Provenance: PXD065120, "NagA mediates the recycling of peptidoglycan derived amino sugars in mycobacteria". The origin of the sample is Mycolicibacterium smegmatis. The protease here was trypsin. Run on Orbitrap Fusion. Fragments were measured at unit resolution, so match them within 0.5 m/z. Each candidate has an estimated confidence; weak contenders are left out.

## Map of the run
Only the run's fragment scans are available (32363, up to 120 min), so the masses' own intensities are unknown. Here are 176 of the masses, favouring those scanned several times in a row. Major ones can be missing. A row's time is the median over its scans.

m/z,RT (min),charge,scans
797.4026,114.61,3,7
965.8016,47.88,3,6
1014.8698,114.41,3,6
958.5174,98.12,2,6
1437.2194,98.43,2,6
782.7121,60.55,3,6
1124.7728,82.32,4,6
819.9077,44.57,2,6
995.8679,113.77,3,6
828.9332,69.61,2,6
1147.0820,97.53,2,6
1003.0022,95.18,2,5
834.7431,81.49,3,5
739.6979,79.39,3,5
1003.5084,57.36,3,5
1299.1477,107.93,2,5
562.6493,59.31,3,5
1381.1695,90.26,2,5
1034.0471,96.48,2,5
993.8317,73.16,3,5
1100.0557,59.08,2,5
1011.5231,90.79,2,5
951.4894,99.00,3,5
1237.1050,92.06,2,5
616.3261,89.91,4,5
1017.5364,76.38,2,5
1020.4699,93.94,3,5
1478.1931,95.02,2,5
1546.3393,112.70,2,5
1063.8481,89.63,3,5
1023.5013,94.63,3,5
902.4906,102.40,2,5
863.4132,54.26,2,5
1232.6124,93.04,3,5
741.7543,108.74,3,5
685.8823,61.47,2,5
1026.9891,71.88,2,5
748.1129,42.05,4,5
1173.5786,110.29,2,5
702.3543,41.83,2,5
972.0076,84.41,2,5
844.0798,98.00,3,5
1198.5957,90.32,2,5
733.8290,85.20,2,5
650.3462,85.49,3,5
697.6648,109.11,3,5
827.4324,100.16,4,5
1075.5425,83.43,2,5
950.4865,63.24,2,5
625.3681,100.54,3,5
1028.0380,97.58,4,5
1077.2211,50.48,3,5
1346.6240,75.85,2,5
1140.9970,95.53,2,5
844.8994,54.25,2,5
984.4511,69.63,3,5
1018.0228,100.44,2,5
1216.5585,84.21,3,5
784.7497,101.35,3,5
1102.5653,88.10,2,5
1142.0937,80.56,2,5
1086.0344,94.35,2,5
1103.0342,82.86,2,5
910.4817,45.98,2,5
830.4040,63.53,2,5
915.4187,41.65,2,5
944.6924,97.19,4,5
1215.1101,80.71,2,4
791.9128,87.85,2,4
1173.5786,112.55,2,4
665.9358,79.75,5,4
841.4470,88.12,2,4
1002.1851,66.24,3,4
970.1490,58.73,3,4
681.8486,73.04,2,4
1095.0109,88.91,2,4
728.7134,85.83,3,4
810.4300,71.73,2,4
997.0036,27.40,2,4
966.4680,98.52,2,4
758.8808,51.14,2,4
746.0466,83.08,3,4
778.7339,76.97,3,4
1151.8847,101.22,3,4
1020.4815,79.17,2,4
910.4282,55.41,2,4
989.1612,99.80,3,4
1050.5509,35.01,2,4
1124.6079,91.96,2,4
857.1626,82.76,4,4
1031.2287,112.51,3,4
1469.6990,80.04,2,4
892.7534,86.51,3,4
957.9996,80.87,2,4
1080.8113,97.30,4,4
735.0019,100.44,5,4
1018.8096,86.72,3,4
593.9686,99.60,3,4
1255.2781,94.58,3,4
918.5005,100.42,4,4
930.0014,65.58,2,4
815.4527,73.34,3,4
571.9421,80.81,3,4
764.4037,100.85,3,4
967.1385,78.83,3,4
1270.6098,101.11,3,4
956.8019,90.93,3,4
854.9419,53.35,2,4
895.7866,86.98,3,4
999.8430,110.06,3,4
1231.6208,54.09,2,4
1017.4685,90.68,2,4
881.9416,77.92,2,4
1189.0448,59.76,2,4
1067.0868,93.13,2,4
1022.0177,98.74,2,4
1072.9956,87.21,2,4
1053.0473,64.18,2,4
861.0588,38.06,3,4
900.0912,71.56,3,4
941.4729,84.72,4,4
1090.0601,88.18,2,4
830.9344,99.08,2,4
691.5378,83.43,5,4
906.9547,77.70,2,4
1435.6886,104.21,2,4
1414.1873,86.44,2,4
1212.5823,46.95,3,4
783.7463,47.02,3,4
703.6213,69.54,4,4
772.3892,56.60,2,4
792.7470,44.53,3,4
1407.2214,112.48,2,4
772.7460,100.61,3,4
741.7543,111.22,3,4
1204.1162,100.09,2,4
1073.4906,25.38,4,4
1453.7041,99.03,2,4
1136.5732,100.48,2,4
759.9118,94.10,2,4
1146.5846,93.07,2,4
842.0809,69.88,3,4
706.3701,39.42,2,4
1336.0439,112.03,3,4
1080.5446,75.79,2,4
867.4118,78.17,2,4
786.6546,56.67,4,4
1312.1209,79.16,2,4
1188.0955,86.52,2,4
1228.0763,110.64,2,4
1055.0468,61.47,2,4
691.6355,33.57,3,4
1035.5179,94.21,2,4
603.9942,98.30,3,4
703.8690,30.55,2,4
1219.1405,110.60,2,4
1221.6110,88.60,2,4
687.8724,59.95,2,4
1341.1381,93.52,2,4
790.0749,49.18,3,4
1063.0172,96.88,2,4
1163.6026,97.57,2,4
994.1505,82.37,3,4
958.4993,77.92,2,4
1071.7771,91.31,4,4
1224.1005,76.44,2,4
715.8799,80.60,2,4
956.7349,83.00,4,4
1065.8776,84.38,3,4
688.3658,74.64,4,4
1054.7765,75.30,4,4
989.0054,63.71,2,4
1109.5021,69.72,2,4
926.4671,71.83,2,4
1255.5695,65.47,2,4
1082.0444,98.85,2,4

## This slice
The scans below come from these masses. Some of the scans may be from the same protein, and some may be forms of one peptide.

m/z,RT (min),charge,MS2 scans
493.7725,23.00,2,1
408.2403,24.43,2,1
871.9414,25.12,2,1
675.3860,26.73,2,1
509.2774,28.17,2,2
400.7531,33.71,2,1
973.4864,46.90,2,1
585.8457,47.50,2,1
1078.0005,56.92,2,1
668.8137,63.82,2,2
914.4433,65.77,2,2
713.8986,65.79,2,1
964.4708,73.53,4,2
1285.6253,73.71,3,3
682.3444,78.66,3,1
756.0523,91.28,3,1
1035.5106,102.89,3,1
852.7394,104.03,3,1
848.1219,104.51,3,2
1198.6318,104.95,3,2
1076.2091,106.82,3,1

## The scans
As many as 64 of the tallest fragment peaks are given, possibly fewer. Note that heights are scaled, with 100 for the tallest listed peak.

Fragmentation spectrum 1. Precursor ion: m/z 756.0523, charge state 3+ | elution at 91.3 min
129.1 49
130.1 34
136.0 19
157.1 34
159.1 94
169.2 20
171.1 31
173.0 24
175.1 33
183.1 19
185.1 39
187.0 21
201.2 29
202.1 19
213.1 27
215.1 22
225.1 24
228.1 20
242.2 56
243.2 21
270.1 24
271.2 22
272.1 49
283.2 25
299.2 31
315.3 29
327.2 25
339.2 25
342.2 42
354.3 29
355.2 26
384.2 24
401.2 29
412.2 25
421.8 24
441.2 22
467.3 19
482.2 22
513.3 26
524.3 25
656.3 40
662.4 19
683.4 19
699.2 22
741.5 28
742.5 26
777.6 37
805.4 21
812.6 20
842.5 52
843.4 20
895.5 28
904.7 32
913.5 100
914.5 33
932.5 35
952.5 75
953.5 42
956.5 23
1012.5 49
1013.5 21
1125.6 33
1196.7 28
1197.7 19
Peaks accounted for: y1+ = 175.1, y6+ = 656.3, y8+ = 842.5, y8++ = 421.8, y9+ = 913.5, y10+ = 1012.5, y11+ = 1125.6, y12+ = 1196.7, y14++ = 699.2, y19++ = 904.7, b2+ = 159.1, b17++ = 741.5, y1-H2O+ = 157.1, y2-NH3+ = 215.1, b4-H2O+ = 342.2, b5-H2O+ = 441.2, y19-H2O++ or y9-H2O+ = 895.5, y8+ isotope = 843.4, y9+ isotope = 914.5, y10+ isotope = 1013.5, y12+ isotope = 1197.7
Best hit: ASNSVGLGALAEALVAGEGHTEGR
Conf.: 90%
Protein: UDP-N-acetylmuramoyl-tripeptide--D-alanyl-D-alanine ligase (murF, I7FPE5)

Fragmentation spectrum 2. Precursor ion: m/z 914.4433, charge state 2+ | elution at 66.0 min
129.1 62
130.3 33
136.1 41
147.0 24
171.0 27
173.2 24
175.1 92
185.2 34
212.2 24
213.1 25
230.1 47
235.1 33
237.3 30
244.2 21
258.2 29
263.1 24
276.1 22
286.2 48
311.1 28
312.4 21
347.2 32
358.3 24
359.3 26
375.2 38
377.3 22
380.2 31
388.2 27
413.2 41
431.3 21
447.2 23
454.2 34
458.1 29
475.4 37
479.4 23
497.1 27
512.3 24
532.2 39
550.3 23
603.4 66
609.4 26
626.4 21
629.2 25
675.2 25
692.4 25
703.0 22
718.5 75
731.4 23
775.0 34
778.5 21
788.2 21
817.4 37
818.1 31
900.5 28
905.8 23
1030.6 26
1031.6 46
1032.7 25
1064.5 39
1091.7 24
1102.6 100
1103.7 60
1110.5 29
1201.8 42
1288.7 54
Peaks accounted for: y1+ = 147.0, y3+ = 388.2, y4+ = 475.4, y6+ = 603.4, y8+ = 817.4, y10+ = 1031.6, y11+ = 1102.6, y12+ = 1201.8, y13+ = 1288.7, b2+ = 129.1, b3+ = 230.1, b11+ = 1110.5, y2-NH3+ = 258.2, b3-H2O+ = 212.2, b3-NH3+ = 213.1, b4-H2O+ = 375.2, b6-H2O+ = 609.4, a5+ = 512.3, y7+ or y14++ = 718.5, precursor-H2O++ = 905.8, immonium Y = 136.1, y10+ isotope = 1032.7, y11+ isotope = 1103.7
Best hit: AGTYM[Oxidation]SVADVVDAGSLQK
Conf.: 99%
Protein: Base excision DNA repair protein, HhH-GPD family protein (MSMEG_5156, A0R2L4)

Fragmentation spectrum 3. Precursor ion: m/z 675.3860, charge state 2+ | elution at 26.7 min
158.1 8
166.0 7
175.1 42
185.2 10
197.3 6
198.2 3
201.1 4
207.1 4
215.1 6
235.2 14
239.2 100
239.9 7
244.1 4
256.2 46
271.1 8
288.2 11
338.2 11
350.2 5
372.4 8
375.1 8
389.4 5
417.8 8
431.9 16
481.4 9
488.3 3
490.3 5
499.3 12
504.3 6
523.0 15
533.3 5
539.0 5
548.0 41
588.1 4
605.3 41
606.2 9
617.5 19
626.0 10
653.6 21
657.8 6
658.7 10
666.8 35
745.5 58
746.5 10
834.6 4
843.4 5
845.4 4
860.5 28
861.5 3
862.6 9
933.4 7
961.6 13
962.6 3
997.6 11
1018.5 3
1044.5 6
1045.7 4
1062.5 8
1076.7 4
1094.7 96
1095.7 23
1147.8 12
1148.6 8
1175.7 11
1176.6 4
Peaks accounted for: y1+ = 175.1, y2+ = 288.2, y3+ = 389.4, y4+ = 488.3, y7+ = 745.5, y8+ = 860.5, y9+ = 997.6, y9++ = 499.3, y10+ = 1094.7, y10++ = 548.0, y11++ = 626.0, b2+ = 256.2, b4+ = 490.3, b5+ = 605.3, b8+ = 862.6, b8++ = 431.9, b9+ = 961.6, b9++ = 481.4, b10+ = 1062.5, b11+ = 1175.7, y1-NH3+ = 158.1, y2-NH3+ = 271.1, y10-H2O+ = 1076.7, b2-NH3+ = 239.2, b8-NH3+ = 845.4, b10-H2O+ = 1044.5, a8+ = 834.6, precursor-H2O++ = 666.8, b5+ isotope = 606.2, y7+ isotope = 746.5, y8+ isotope = 861.5, b9+ isotope = 962.6, y10+ isotope = 1095.7, b11+ isotope = 1176.6
Best hit: VRPHDSGLVTLR
Conf.: 99%
Protein: Phosphoribosylglycinamide formyltransferase 2 Purt (purT, I7F6L3)

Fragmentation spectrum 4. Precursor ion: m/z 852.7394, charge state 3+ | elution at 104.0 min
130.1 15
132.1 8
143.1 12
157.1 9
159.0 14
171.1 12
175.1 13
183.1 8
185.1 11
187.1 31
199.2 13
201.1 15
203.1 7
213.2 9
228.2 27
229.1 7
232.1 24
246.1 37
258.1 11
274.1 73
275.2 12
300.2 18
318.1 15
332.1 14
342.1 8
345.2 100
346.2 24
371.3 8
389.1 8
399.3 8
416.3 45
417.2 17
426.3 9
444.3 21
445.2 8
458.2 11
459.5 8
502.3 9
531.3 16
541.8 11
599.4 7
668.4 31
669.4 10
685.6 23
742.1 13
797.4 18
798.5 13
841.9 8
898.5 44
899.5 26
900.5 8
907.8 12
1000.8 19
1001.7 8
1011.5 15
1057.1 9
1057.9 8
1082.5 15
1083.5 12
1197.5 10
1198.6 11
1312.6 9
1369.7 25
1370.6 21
Peaks accounted for: y1+ = 175.1, y2+ = 232.1, y4+ = 416.3, y5+ = 531.3, y6+ = 668.4, y7+ = 797.4, y8+ = 898.5, y9+ = 1011.5, y10+ = 1082.5, y10++ = 541.8, y11+ = 1197.5, y12+ = 1312.6, y13+ = 1369.7, y13++ = 685.6, y14++ = 742.1, y16++ = 841.9, y17++ = 907.8, y19++ = 1000.8, y20++ = 1057.1, b2+ = 274.1, b4+ = 444.3, y1-H2O+ = 157.1, b4-H2O+ = 426.3, a2+ = 246.1, b3+ or y3+ = 345.2, immonium W = 159.0, y4+ isotope = 417.2, b4+ isotope = 445.2, y6+ isotope = 669.4, y8+ isotope = 899.5, y10+ isotope = 1083.5, y13+ isotope = 1370.6
Best hit: SWAVLGEMAELGDDAITEHDAIGR
Conf.: 99%
Protein: UDP-N-acetylmuramoyl-tripeptide--D-alanyl-D-alanine ligase (murF, I7FPE5)

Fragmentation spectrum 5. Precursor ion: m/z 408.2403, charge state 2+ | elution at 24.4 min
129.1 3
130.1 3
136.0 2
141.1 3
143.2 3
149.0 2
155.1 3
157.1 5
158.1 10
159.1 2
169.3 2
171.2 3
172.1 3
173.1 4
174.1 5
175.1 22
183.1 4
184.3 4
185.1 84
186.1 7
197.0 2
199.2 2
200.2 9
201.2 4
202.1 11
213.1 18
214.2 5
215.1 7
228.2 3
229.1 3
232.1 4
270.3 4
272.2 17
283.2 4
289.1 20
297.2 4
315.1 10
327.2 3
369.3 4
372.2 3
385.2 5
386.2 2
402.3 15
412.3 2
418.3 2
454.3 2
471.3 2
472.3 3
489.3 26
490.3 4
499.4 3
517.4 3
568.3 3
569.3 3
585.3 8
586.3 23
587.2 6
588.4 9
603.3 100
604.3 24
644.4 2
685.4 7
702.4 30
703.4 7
Peaks accounted for: y1+ = 175.1, y2+ = 232.1, y3+ = 289.1, y4+ = 402.3, y4++ = 202.1, y5+ = 489.3, y6+ = 603.3, y7+ = 702.4, b2+ = 213.1, b3+ = 327.2, y1-H2O+ = 157.1, y1-NH3+ = 158.1, y2-NH3+ = 215.1, y3-NH3+ = 272.2, y4-NH3+ = 385.2, y5-H2O+ = 471.3, y5-NH3+ = 472.3, y6-H2O+ = 585.3, y6-NH3+ = 586.3, y7-NH3+ = 685.4, a2+ = 185.1, a5+ = 499.4, y5+ isotope = 490.3, y6-NH3+ isotope = 587.2, y6+ isotope = 604.3, y7+ isotope = 703.4
Best hit: IVNSLGGR
Conf.: 99%
Protein: Phosphoribosylglycinamide formyltransferase 2 Purt (purT, I7F6L3)

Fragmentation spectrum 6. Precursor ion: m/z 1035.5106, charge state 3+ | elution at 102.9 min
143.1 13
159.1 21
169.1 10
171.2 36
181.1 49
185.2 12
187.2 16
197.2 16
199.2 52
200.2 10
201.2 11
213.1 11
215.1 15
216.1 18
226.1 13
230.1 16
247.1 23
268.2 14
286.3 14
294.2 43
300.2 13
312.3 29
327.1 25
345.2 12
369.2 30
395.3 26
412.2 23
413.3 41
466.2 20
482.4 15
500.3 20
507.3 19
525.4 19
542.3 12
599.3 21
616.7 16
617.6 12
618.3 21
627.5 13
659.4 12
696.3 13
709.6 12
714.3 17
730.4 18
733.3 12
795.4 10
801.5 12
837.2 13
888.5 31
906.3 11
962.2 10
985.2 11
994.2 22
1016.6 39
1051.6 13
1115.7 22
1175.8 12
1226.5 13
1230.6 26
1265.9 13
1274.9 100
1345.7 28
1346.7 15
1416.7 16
Peaks accounted for: y4+ = 618.3, y5+ = 733.3, y13++ = 837.2, y16++ = 994.2, y17++ = 1051.6, y19++ = 1175.8, y20++ = 1226.5, y21++ = 1274.9, b2+ = 187.2, b3+ = 300.2, b2-H2O+ = 169.1, b4-H2O+ = 369.2, immonium W = 159.1
Best hit: ADISAVPTTFDQSVVLLDVREDDEWQR
Conf.: 90%
Protein: Rhodanese-like domain protein (MSMEG_6425, A0R650)

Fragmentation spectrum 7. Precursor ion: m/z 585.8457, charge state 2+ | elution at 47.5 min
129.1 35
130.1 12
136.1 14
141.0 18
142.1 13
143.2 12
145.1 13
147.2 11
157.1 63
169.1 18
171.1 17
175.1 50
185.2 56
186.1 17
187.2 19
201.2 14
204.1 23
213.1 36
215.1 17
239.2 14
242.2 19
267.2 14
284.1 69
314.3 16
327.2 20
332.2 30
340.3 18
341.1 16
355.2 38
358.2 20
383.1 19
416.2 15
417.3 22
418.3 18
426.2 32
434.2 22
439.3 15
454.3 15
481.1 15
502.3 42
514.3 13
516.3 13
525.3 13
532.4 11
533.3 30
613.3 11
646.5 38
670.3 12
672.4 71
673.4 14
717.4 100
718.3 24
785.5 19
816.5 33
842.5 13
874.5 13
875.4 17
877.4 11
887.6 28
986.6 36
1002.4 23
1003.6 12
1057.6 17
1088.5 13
Peaks accounted for: y1+ = 147.2, y2+ = 204.1, y3+ = 332.2, y5+ = 502.3, y7+ = 672.4, y8+ = 785.5, y9+ = 842.5, y11+ = 986.6, y12+ = 1057.6, b2+ = 185.2, b3+ = 242.2, y1-H2O+ = 129.1, y3-H2O+ = 314.3, a2+ = 157.1, a5+ = 358.2, y7+ isotope = 673.4
Best hit: LAGSGIGIGLQGK
Conf.: 99%
Protein: Glycerol dehydratase large subunit (MSMEG_6321, A0R5V1)

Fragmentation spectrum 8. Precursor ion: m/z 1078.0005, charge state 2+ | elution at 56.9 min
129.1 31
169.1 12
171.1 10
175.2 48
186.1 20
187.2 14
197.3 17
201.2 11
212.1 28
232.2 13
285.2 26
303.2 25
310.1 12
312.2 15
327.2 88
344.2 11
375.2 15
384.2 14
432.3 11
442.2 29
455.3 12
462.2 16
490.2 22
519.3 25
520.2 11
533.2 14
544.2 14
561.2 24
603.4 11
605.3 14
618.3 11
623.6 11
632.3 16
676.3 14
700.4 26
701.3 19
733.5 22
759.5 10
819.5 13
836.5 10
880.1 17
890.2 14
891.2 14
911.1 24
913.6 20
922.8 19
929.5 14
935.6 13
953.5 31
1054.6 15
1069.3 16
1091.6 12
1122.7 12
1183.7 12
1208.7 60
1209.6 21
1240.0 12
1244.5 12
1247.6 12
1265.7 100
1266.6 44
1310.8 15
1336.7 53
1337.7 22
Peaks accounted for: y1+ = 175.2, y2+ = 303.2, y3+ = 432.3, y4+ = 519.3, y5+ = 632.3, y6+ = 733.5, y8+ = 953.5, y9+ = 1054.6, y11+ = 1208.7, y12+ = 1265.7, y13+ = 1336.7, y17++ = 913.6, b7+ = 819.5, y2-H2O+ = 285.2, y12-H2O+ = 1247.6, b2-H2O+ = 197.3, b3-H2O+ = 312.2, precursor-H2O++ = 1069.3, y4+ isotope = 520.2, y11+ isotope = 1209.6, y12+ isotope = 1266.6, y13+ isotope = 1337.7
Best hit: ITDPNDYAGPGTGYTLSEQR
Conf.: 99%
Protein: Glycerol dehydratase large subunit (MSMEG_6321, A0R5V1)

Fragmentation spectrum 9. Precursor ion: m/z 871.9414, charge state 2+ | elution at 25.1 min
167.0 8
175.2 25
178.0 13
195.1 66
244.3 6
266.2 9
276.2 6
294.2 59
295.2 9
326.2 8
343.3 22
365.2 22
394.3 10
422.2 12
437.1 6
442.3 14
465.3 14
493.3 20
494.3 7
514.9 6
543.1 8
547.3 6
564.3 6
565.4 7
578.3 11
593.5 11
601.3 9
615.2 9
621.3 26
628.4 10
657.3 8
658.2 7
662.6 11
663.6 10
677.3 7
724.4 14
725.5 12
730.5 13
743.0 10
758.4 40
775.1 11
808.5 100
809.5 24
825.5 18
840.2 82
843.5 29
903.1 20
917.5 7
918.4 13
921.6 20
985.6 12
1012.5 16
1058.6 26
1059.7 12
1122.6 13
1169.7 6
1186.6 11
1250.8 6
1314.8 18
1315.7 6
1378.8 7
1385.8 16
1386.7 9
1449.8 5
Peaks accounted for: y1+ = 175.2, y3+ = 343.3, y4+ = 442.3, y6+ = 628.4, y9+ = 985.6, y10+ = 1122.6, y11+ = 1250.8, y13+ = 1378.8, y14+ = 1449.8, y15++ = 775.1, b2+ = 195.1, b3+ = 294.2, b4+ = 365.2, b5+ = 422.2, b6+ = 493.3, b7+ = 621.3, b8+ = 758.4, y3-NH3+ = 326.2, b3-H2O+ = 276.2, a2+ = 167.0, a3+ = 266.2, a5+ = 394.3, a6+ = 465.3, y16++ or a9+ = 843.5, b6+ isotope = 494.3
Best hit: GHVAGAQHIPM[Oxidation]GEVPAR
Conf.: 99%
Protein: Rhodanese-like domain protein (MSMEG_6425, A0R650)

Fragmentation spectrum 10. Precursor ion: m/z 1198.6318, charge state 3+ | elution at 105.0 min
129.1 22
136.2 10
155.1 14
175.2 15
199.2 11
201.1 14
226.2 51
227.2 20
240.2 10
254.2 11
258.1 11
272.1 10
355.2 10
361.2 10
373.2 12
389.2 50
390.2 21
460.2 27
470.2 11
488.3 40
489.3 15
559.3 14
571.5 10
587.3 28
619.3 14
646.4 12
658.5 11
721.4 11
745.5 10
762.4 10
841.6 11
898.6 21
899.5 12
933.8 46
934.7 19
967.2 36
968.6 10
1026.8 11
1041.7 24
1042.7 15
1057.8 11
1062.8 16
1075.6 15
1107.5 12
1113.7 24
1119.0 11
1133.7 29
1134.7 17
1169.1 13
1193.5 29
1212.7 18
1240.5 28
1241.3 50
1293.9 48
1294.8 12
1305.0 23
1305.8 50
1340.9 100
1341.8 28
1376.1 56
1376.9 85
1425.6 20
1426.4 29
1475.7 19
Peaks accounted for: y1+ = 175.2, y2+ = 272.1, y3+ = 373.2, y4+ = 470.2, y8+ = 898.6, y16++ = 841.6, y18++ = 933.8, y20++ = 1026.8, y22++ = 1119.0, y25++ = 1240.5, y26++ = 1305.0, y28++ = 1376.1, y29++ = 1425.6, b2+ = 258.1, b3+ = 355.2, b5+ = 646.4, b6+ = 745.5, y2-H2O+ = 254.2, b2-H2O+ = 240.2, b9-H2O+ = 968.6, b22-H2O++ = 1075.6, immonium Y = 136.2, y8+ isotope = 899.5
Best hit: EKPQYVVAAESGVIAADALIAAAERGDSEVLPTPR
Conf.: 99%
Protein: Phosphoribosylglycinamide formyltransferase 2 Purt (purT, I7F6L3)

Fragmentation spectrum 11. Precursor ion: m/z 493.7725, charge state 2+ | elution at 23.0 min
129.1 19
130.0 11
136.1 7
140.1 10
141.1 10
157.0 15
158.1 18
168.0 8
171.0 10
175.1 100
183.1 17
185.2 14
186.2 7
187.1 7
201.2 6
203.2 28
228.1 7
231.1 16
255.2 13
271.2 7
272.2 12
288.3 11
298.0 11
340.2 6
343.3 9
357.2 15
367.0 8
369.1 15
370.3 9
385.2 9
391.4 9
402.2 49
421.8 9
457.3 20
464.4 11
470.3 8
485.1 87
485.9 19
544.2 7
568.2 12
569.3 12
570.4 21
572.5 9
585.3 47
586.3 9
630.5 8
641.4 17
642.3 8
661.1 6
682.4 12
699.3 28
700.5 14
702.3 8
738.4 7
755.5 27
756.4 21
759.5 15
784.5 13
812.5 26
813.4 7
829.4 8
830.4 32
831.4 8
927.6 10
Peaks accounted for: y1+ = 175.1, y2+ = 288.3, y3+ = 402.2, y5+ = 630.5, y6+ = 759.5, y7+ = 830.4, b2+ = 228.1, b3+ = 357.2, b4+ = 470.3, b5+ = 585.3, b6+ = 699.3, b7+ = 812.5, y1-H2O+ = 157.0, y1-NH3+ = 158.1, y2-NH3+ = 271.2, b3-NH3+ = 340.2, b5-NH3+ = 568.2, b6-NH3+ = 682.4, a1+ = 129.1, precursor-H2O++ = 485.1, b5+ isotope = 586.3, b6+ isotope = 700.5, y7+ isotope = 831.4
Best hit: RAEIDNIR
Conf.: 99%
Protein: Glycerol dehydratase large subunit (MSMEG_6321, A0R5V1)

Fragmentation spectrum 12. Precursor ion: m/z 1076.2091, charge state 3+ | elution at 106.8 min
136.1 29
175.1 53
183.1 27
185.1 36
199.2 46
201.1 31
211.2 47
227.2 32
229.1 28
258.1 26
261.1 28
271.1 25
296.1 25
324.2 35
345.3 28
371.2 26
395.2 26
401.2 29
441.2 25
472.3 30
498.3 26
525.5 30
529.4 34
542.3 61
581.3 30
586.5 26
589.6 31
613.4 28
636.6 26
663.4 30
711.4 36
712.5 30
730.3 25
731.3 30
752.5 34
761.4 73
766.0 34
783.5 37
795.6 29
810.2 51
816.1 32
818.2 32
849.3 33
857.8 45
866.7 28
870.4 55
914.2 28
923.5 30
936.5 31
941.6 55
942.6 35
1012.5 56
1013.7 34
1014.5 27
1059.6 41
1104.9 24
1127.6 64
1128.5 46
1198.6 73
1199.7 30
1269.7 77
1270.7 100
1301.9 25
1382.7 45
Peaks accounted for: y1+ = 175.1, y4+ = 542.3, y5+ = 613.4, y7+ = 783.5, y8+ = 870.4, y9+ = 941.6, y10+ = 1012.5, y11+ = 1127.6, y12+ = 1198.6, y13+ = 1269.7, y14+ = 1382.7, b2+ = 199.2, b9+ = 936.5, b14++ = 761.4, b15++ = 810.2, b16++ = 866.7, b6-H2O+ = 581.3, b17-H2O++ = 914.2, a3+ = 258.1, immonium Y = 136.1, y9+ isotope = 942.6, y11+ isotope = 1128.5, y12+ isotope = 1199.7
Best hit: TPSNQAHVTNQLDDPLLIAADAASAVAYGFR
Conf.: 99%
Protein: Glycerol dehydratase large subunit (MSMEG_6321, A0R5V1)

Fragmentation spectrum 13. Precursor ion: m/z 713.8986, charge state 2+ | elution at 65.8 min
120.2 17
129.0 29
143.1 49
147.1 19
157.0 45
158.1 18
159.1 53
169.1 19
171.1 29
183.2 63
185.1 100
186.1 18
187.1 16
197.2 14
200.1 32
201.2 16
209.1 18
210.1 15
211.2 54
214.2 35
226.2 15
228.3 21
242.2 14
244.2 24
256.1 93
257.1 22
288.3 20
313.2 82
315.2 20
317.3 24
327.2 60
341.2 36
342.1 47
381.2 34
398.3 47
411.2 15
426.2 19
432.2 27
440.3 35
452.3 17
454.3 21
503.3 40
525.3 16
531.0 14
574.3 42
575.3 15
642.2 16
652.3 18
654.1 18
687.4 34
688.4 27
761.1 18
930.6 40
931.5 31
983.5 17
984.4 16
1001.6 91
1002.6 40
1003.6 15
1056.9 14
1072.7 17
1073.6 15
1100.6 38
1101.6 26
Peaks accounted for: y1+ = 147.1, y3+ = 317.3, y4+ = 432.2, y5+ = 503.3, y6+ = 574.3, y7+ = 687.4, y9+ = 930.6, y10+ = 1001.6, y11+ = 1100.6, b2+ = 185.1, b3+ = 256.1, b4+ = 327.2, b5+ = 426.2, y1-H2O+ = 129.0, y2-H2O+ = 242.2, a2+ = 157.0, a3+ = 228.3, a5+ = 398.3, y6+ isotope = 575.3, y10+ isotope = 1002.6, y11+ isotope = 1101.6
Best hit: LAAAVANELAADGLK
Conf.: 99%
Protein: UDP-N-acetylmuramoyl-tripeptide--D-alanyl-D-alanine ligase (murF, I7FPE5)

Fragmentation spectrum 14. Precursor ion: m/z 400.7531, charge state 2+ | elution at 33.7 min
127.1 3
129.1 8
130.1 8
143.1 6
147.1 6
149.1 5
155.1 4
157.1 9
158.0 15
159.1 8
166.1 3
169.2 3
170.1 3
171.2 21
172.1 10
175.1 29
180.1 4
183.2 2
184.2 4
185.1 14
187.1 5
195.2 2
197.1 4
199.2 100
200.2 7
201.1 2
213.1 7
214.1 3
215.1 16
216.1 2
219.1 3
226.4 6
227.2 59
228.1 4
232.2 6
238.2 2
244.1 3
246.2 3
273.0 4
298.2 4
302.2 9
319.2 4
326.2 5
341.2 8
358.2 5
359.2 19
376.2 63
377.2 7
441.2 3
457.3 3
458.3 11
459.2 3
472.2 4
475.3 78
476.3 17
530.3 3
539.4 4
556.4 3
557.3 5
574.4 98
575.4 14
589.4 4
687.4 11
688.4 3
Peaks accounted for: y1+ = 175.1, y2+ = 232.2, y3+ = 319.2, y4+ = 376.2, y5+ = 475.3, y6+ = 574.4, y7+ = 687.4, b2+ = 227.2, b3+ = 326.2, y1-H2O+ = 157.1, y1-NH3+ = 158.0, y2-NH3+ = 215.1, y3-NH3+ = 302.2, y4-H2O+ = 358.2, y4-NH3+ = 359.2, y5-H2O+ = 457.3, y5-NH3+ = 458.3, y6-H2O+ = 556.4, y6-NH3+ = 557.3, a2+ = 199.2, a3+ = 298.2, y4+ isotope = 377.2, y5-NH3+ isotope = 459.2, y5+ isotope = 476.3, y6+ isotope = 575.4, y7+ isotope = 688.4
Best hit: LLVVGSGR
Conf.: 99%
Protein: UDP-N-acetylmuramoyl-tripeptide--D-alanyl-D-alanine ligase (murF, I7FPE5)

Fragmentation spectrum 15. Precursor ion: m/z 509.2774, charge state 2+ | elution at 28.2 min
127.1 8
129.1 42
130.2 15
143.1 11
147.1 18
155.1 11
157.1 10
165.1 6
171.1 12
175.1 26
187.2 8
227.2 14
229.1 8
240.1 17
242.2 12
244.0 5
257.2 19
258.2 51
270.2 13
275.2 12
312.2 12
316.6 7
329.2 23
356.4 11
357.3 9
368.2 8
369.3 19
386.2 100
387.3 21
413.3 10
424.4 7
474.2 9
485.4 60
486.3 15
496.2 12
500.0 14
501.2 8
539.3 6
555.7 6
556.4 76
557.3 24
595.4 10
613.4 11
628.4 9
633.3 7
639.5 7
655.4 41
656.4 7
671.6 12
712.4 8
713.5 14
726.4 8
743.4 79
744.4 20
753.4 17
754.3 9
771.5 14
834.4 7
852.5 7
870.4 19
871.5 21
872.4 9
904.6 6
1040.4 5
Peaks accounted for: y1+ = 147.1, y2+ = 275.2, b2+ = 270.2, b4+ = 424.4, b6+ = 628.4, b7+ = 743.4, b8+ = 871.5, y2-H2O+ = 257.2, y2-NH3+ = 258.2, y6-H2O+ = 633.3, b7-NH3+ = 726.4, a1+ = 129.1, a2+ = 242.2, b7+ isotope = 744.4, b8+ isotope = 872.4
Best hit: RLPGFGDQK
Conf.: 99%
Protein: Base excision DNA repair protein, HhH-GPD family protein (MSMEG_5156, A0R2L4)

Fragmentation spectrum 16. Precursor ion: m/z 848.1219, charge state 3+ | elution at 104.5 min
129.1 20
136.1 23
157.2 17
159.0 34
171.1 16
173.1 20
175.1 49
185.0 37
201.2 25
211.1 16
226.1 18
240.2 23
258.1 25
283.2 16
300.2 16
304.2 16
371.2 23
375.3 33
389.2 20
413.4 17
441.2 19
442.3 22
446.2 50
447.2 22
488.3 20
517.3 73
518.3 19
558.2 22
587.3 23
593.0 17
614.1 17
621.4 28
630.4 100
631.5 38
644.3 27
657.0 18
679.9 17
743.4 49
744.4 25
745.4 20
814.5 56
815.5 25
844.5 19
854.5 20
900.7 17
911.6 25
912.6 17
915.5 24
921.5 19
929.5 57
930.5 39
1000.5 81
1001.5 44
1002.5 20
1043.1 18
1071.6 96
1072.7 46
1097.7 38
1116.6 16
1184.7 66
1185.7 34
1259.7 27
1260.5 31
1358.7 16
Against scan 10, the neutral mass is about 1051.53 Da lighter. The peaks in common include scan 10's b2+ and y1+. Shifted by that mass, divided by the ion's charge: scan 10's y22++ to 593.0 (y12++ here).
Peaks accounted for: y1+ = 175.1, y2+ = 304.2, y3+ = 375.3, y4+ = 446.2, y5+ = 517.3, y7+ = 743.4, y8+ = 814.5, y9+ = 929.5, y10+ = 1000.5, y11+ = 1071.6, y12++ = 593.0, b2+ = 258.1, b7+ = 844.5, b8+ = 915.5, b10++ = 558.2, b12+ = 1259.7, b13+ = 1358.7, b13++ = 679.9, b18++ = 900.7, y1-H2O+ = 157.2, y9-H2O+ = 911.6, b2-H2O+ = 240.2, b10-H2O+ = 1097.7, b12-H2O++ = 621.4, y6+ or b12++ = 630.4, y12+ or b24++ = 1184.7, immonium Y = 136.1, y5+ isotope = 518.3, y7+ isotope = 744.4, y8+ isotope = 815.5, y9-H2O+ isotope = 912.6, y9+ isotope = 930.5, y10+ isotope = 1001.5, y11+ isotope = 1072.7
Best hit: EKPQYVVAAESGVIAADALIAAAER
Conf.: 99%
Protein: Phosphoribosylglycinamide formyltransferase 2 Purt (purT, I7F6L3)

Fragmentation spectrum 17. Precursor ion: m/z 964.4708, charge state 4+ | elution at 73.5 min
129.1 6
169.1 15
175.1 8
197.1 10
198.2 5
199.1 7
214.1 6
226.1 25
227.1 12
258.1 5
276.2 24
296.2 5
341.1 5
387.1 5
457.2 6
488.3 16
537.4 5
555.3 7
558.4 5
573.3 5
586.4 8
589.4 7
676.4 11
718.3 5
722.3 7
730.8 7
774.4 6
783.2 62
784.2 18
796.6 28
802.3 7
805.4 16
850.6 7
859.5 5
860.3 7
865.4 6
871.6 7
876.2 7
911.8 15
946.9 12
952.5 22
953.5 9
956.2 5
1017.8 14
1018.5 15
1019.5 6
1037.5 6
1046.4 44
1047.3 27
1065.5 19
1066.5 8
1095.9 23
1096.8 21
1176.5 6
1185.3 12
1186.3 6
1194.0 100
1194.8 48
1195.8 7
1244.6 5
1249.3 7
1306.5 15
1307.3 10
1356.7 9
Peaks accounted for: y1+ = 175.1, y10++ = 488.3, y11++ = 537.4, y15++ = 783.2, y17++ = 876.2, y21++ = 1046.4, y22++ = 1095.9, y24++ = 1194.0, y26++ = 1306.5, y28+++ = 946.9, y34+++ = 1176.5, b3+ = 214.1, b5+ = 457.2, b6+ = 586.4, b8+ = 802.3, b10+ = 1018.5, b12+ = 1244.6, y18++ or b18++ = 911.8, y20++ or b20++ = 1017.8, b10+ isotope = 1019.5
Best hit: AAADQETDTDPEPQPVVGPDAADHRPTVMLLGGGALSR
Conf.: 90%
Protein: Phosphoribosylglycinamide formyltransferase 2 Purt (purT, I7F6L3)

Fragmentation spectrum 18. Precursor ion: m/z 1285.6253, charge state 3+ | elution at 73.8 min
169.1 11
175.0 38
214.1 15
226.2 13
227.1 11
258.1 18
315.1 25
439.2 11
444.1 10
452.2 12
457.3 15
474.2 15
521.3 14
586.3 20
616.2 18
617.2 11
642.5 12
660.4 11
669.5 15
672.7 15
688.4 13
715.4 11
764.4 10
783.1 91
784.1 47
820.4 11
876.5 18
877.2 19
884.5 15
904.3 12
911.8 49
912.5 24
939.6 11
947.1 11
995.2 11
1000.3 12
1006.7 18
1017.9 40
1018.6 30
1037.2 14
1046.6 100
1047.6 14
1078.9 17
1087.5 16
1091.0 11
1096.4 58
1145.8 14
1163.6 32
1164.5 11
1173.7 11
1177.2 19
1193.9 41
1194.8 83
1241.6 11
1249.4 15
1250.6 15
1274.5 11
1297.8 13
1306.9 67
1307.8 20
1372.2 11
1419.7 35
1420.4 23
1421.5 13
The same neutral mass as scan 17, at another charge and at about the same time. Recurring here: scan 17's b3+, b5+, b6+, y1+, y15++ and y24++.
Peaks accounted for: y1+ = 175.0, y15++ = 783.1, y24++ = 1193.9, y28++ = 1419.7, y32+++ = 1091.0, b3+ = 214.1, b5+ = 457.3, b6+ = 586.3, b5-H2O+ = 439.2, b7-H2O+ = 669.5, y18++ or b18++ = 911.8, y20++ or b20++ = 1017.9
Best hit: AAADQETDTDPEPQPVVGPDAADHRPTVMLLGGGALSR
Conf.: 90%
Protein: Phosphoribosylglycinamide formyltransferase 2 Purt (purT, I7F6L3)

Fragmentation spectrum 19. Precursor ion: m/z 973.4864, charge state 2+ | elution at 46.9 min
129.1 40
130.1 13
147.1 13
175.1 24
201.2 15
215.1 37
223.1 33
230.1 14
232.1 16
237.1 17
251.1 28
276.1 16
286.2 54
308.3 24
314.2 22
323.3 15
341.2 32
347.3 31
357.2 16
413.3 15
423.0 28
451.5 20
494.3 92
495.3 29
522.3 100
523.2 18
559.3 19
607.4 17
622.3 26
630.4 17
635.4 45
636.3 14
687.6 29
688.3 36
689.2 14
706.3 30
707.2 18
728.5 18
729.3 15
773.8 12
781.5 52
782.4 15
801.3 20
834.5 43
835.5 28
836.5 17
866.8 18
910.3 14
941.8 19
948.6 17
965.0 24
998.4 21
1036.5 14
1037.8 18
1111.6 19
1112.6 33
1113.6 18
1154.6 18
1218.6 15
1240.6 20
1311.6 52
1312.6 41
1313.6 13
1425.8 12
Peaks accounted for: y1+ = 147.1, y2+ = 276.1, y3+ = 347.3, y4+ = 494.3, y5+ = 622.3, y7+ = 834.5, y8+ = 948.6, y9+ = 1111.6, y10+ = 1240.6, y11+ = 1311.6, y13++ = 781.5, b2+ = 215.1, b3+ = 286.2, b5+ = 522.3, b6+ = 635.4, b7+ = 706.3, b9+ = 998.4, b10+ = 1112.6, y1-H2O+ = 129.1, b7-H2O+ = 688.3, a4+ = 357.2, a6+ = 607.4, y4+ isotope = 495.3, b5+ isotope = 523.2, b6+ isotope = 636.3, b7-H2O+ isotope = 689.2, b7+ isotope = 707.2, b10+ isotope = 1113.6, y11+ isotope = 1312.6
Best hit: VDAVHIAEYNPDKFAEK
Conf.: 99%
Protein: Base excision DNA repair protein, HhH-GPD family protein (MSMEG_5156, A0R2L4)

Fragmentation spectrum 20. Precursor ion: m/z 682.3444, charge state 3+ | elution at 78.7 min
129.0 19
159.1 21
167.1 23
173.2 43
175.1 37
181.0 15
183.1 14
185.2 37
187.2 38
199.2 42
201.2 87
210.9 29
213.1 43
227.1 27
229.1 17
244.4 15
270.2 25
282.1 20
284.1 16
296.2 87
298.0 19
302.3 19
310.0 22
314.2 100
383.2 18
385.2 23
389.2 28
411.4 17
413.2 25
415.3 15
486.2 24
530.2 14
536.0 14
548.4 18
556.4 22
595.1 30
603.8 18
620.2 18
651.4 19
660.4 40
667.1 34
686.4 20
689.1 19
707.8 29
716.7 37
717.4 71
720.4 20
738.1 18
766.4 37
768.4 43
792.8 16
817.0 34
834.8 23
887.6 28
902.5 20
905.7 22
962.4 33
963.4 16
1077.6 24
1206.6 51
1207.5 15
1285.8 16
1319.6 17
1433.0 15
Peaks accounted for: y1+ = 175.1, y3+ = 389.2, y6+ = 768.4, y8+ = 962.4, y9+ = 1077.6, y10+ = 1206.6, y10++ = 603.8, y11+ = 1319.6, y11++ = 660.4, y12++ = 716.7, y13++ = 766.4, y14++ = 817.0, b2+ = 213.1, b3+ = 314.2, b4+ = 413.2, y2-H2O+ = 270.2, y9-H2O++ = 530.2, y11-H2O++ = 651.4, b3-H2O+ = 296.2, a2+ = 185.2, y8+ isotope = 963.4, y10+ isotope = 1207.5
Best hit: DPTVTVLIEDGHTYDTLR
Conf.: 99%
Protein: Pyridoxamine 5'-phosphate oxidase family protein (MSMEG_0048, A0QNH8)

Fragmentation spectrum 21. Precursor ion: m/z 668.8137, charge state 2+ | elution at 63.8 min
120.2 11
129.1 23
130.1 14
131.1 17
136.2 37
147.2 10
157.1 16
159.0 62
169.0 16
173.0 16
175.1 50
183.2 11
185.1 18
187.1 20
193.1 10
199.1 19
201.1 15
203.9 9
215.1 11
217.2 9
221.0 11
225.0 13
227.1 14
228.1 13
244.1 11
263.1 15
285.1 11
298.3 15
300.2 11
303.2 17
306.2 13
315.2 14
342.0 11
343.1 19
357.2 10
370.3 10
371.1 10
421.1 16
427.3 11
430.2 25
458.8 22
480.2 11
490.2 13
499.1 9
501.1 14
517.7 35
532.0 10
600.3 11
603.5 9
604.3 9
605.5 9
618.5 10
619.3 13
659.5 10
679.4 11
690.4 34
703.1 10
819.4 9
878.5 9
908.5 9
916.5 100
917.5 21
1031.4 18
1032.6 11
Peaks accounted for: y1+ = 175.1, y4+ = 490.2, y5+ = 619.3, y6+ = 690.4, y7+ = 819.4, y8+ = 916.5, y8++ = 458.8, y11++ = 618.5, b2+ = 159.0, b4+ = 421.1, y1-H2O+ = 157.1, a2+ = 131.1, y2+ or b3+ = 306.2, y9+ or b10+ = 1031.4, immonium F = 120.2, y8+ isotope = 917.5
Best hit: TGFDPEAEAIMR
Conf.: 99%
Protein: Glycerol dehydratase large subunit (MSMEG_6321, A0R5V1)

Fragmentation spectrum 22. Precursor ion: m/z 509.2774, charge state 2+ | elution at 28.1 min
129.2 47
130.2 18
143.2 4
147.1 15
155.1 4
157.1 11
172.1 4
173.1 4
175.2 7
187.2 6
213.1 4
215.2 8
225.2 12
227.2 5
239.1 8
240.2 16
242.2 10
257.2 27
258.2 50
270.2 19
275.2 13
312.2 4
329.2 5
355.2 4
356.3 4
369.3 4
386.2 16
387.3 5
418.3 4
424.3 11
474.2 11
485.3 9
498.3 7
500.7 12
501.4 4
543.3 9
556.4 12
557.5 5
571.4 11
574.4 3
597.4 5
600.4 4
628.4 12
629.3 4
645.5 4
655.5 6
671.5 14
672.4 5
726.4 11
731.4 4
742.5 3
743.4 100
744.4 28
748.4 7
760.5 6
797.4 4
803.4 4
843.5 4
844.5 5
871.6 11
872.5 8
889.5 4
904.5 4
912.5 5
Same precursor as scan 15 and at about the same time. Shared peaks include that scan's b2+, b4+, b6+, b7+, b8+, y1+ and y2+.
Peaks accounted for: y1+ = 147.1, y2+ = 275.2, y7+ = 748.4, b2+ = 270.2, b4+ = 424.3, b5+ = 571.4, b6+ = 628.4, b7+ = 743.4, b8+ = 871.6, y2-H2O+ = 257.2, y2-NH3+ = 258.2, y4-H2O++ = 215.2, y7-NH3+ = 731.4, y8-NH3+ = 844.5, b7-NH3+ = 726.4, a1+ = 129.2, a2+ = 242.2, b6+ isotope = 629.3, b7+ isotope = 744.4
Best hit: RLPGFGDQK
Conf.: 99%
Protein: Base excision DNA repair protein, HhH-GPD family protein (MSMEG_5156, A0R2L4)

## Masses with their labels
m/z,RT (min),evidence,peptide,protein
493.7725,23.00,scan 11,RAEIDNIR,Glycerol dehydratase large subunit (A0R5V1)
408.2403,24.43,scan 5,IVNSLGGR,purT
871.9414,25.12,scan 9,GHVAGAQHIPM[Oxidation]GEVPAR,Rhodanese-like domain protein (A0R650)
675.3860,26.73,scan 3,VRPHDSGLVTLR,purT
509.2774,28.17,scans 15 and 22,RLPGFGDQK,"Base excision DNA repair protein, HhH-GPD family protein (A0R2L4)"
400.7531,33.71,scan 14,LLVVGSGR,murF
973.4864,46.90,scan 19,VDAVHIAEYNPDKFAEK,"Base excision DNA repair protein, HhH-GPD family protein (A0R2L4)"
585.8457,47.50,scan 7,LAGSGIGIGLQGK,Glycerol dehydratase large subunit (A0R5V1)
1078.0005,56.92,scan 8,ITDPNDYAGPGTGYTLSEQR,Glycerol dehydratase large subunit (A0R5V1)
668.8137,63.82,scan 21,TGFDPEAEAIMR,Glycerol dehydratase large subunit (A0R5V1)
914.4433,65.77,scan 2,AGTYM[Oxidation]SVADVVDAGSLQK,"Base excision DNA repair protein, HhH-GPD family protein (A0R2L4)"
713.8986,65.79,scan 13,LAAAVANELAADGLK,murF
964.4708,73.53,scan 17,AAADQETDTDPEPQPVVGPDAADHRPTVMLLGGGALSR,purT
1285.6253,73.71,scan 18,AAADQETDTDPEPQPVVGPDAADHRPTVMLLGGGALSR,purT
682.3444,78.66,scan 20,DPTVTVLIEDGHTYDTLR,Pyridoxamine 5'-phosphate oxidase family protein (A0QNH8)
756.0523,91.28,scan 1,ASNSVGLGALAEALVAGEGHTEGR,murF
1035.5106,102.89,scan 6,ADISAVPTTFDQSVVLLDVREDDEWQR,Rhodanese-like domain protein (A0R650)
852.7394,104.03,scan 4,SWAVLGEMAELGDDAITEHDAIGR,murF
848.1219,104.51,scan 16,EKPQYVVAAESGVIAADALIAAAER,purT
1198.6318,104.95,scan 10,EKPQYVVAAESGVIAADALIAAAERGDSEVLPTPR,purT
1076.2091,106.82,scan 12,TPSNQAHVTNQLDDPLLIAADAASAVAYGFR,Glycerol dehydratase large subunit (A0R5V1)

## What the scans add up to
- Scans 1, 4, 13 and 14: 4 peptides of UDP-N-acetylmuramoyl-tripeptide--D-alanyl-D-alanine ligase (murF, I7FPE5). These scans cover residues 116-130, 396-419, 429-436 and 482-505 of its 509 residues.
- Scans 2, 15, 19 and 22: 3 peptides of Base excision DNA repair protein, HhH-GPD family protein (MSMEG_5156, A0R2L4). These scans cover residues 52-68, 121-129 and 158-175 of its 193 residues.
- Scans 3, 5, 10, 16, 17 and 18: 5 peptides of Phosphoribosylglycinamide formyltransferase 2 Purt (purT, I7F6L3). These scans cover residues 72-109, 157-191, 343-350 and 371-382 of its 484 residues.
- Scans 6 and 9: 2 peptides of Rhodanese-like domain protein (MSMEG_6425, A0R650). These scans cover residues 9-52 of its 113 residues.
- Scans 7, 8, 11, 12 and 21: 5 peptides of Glycerol dehydratase large subunit (MSMEG_6321, A0R5V1). These scans cover residues 150-180, 493-504, 531-558 and 654-666 of its 757 residues.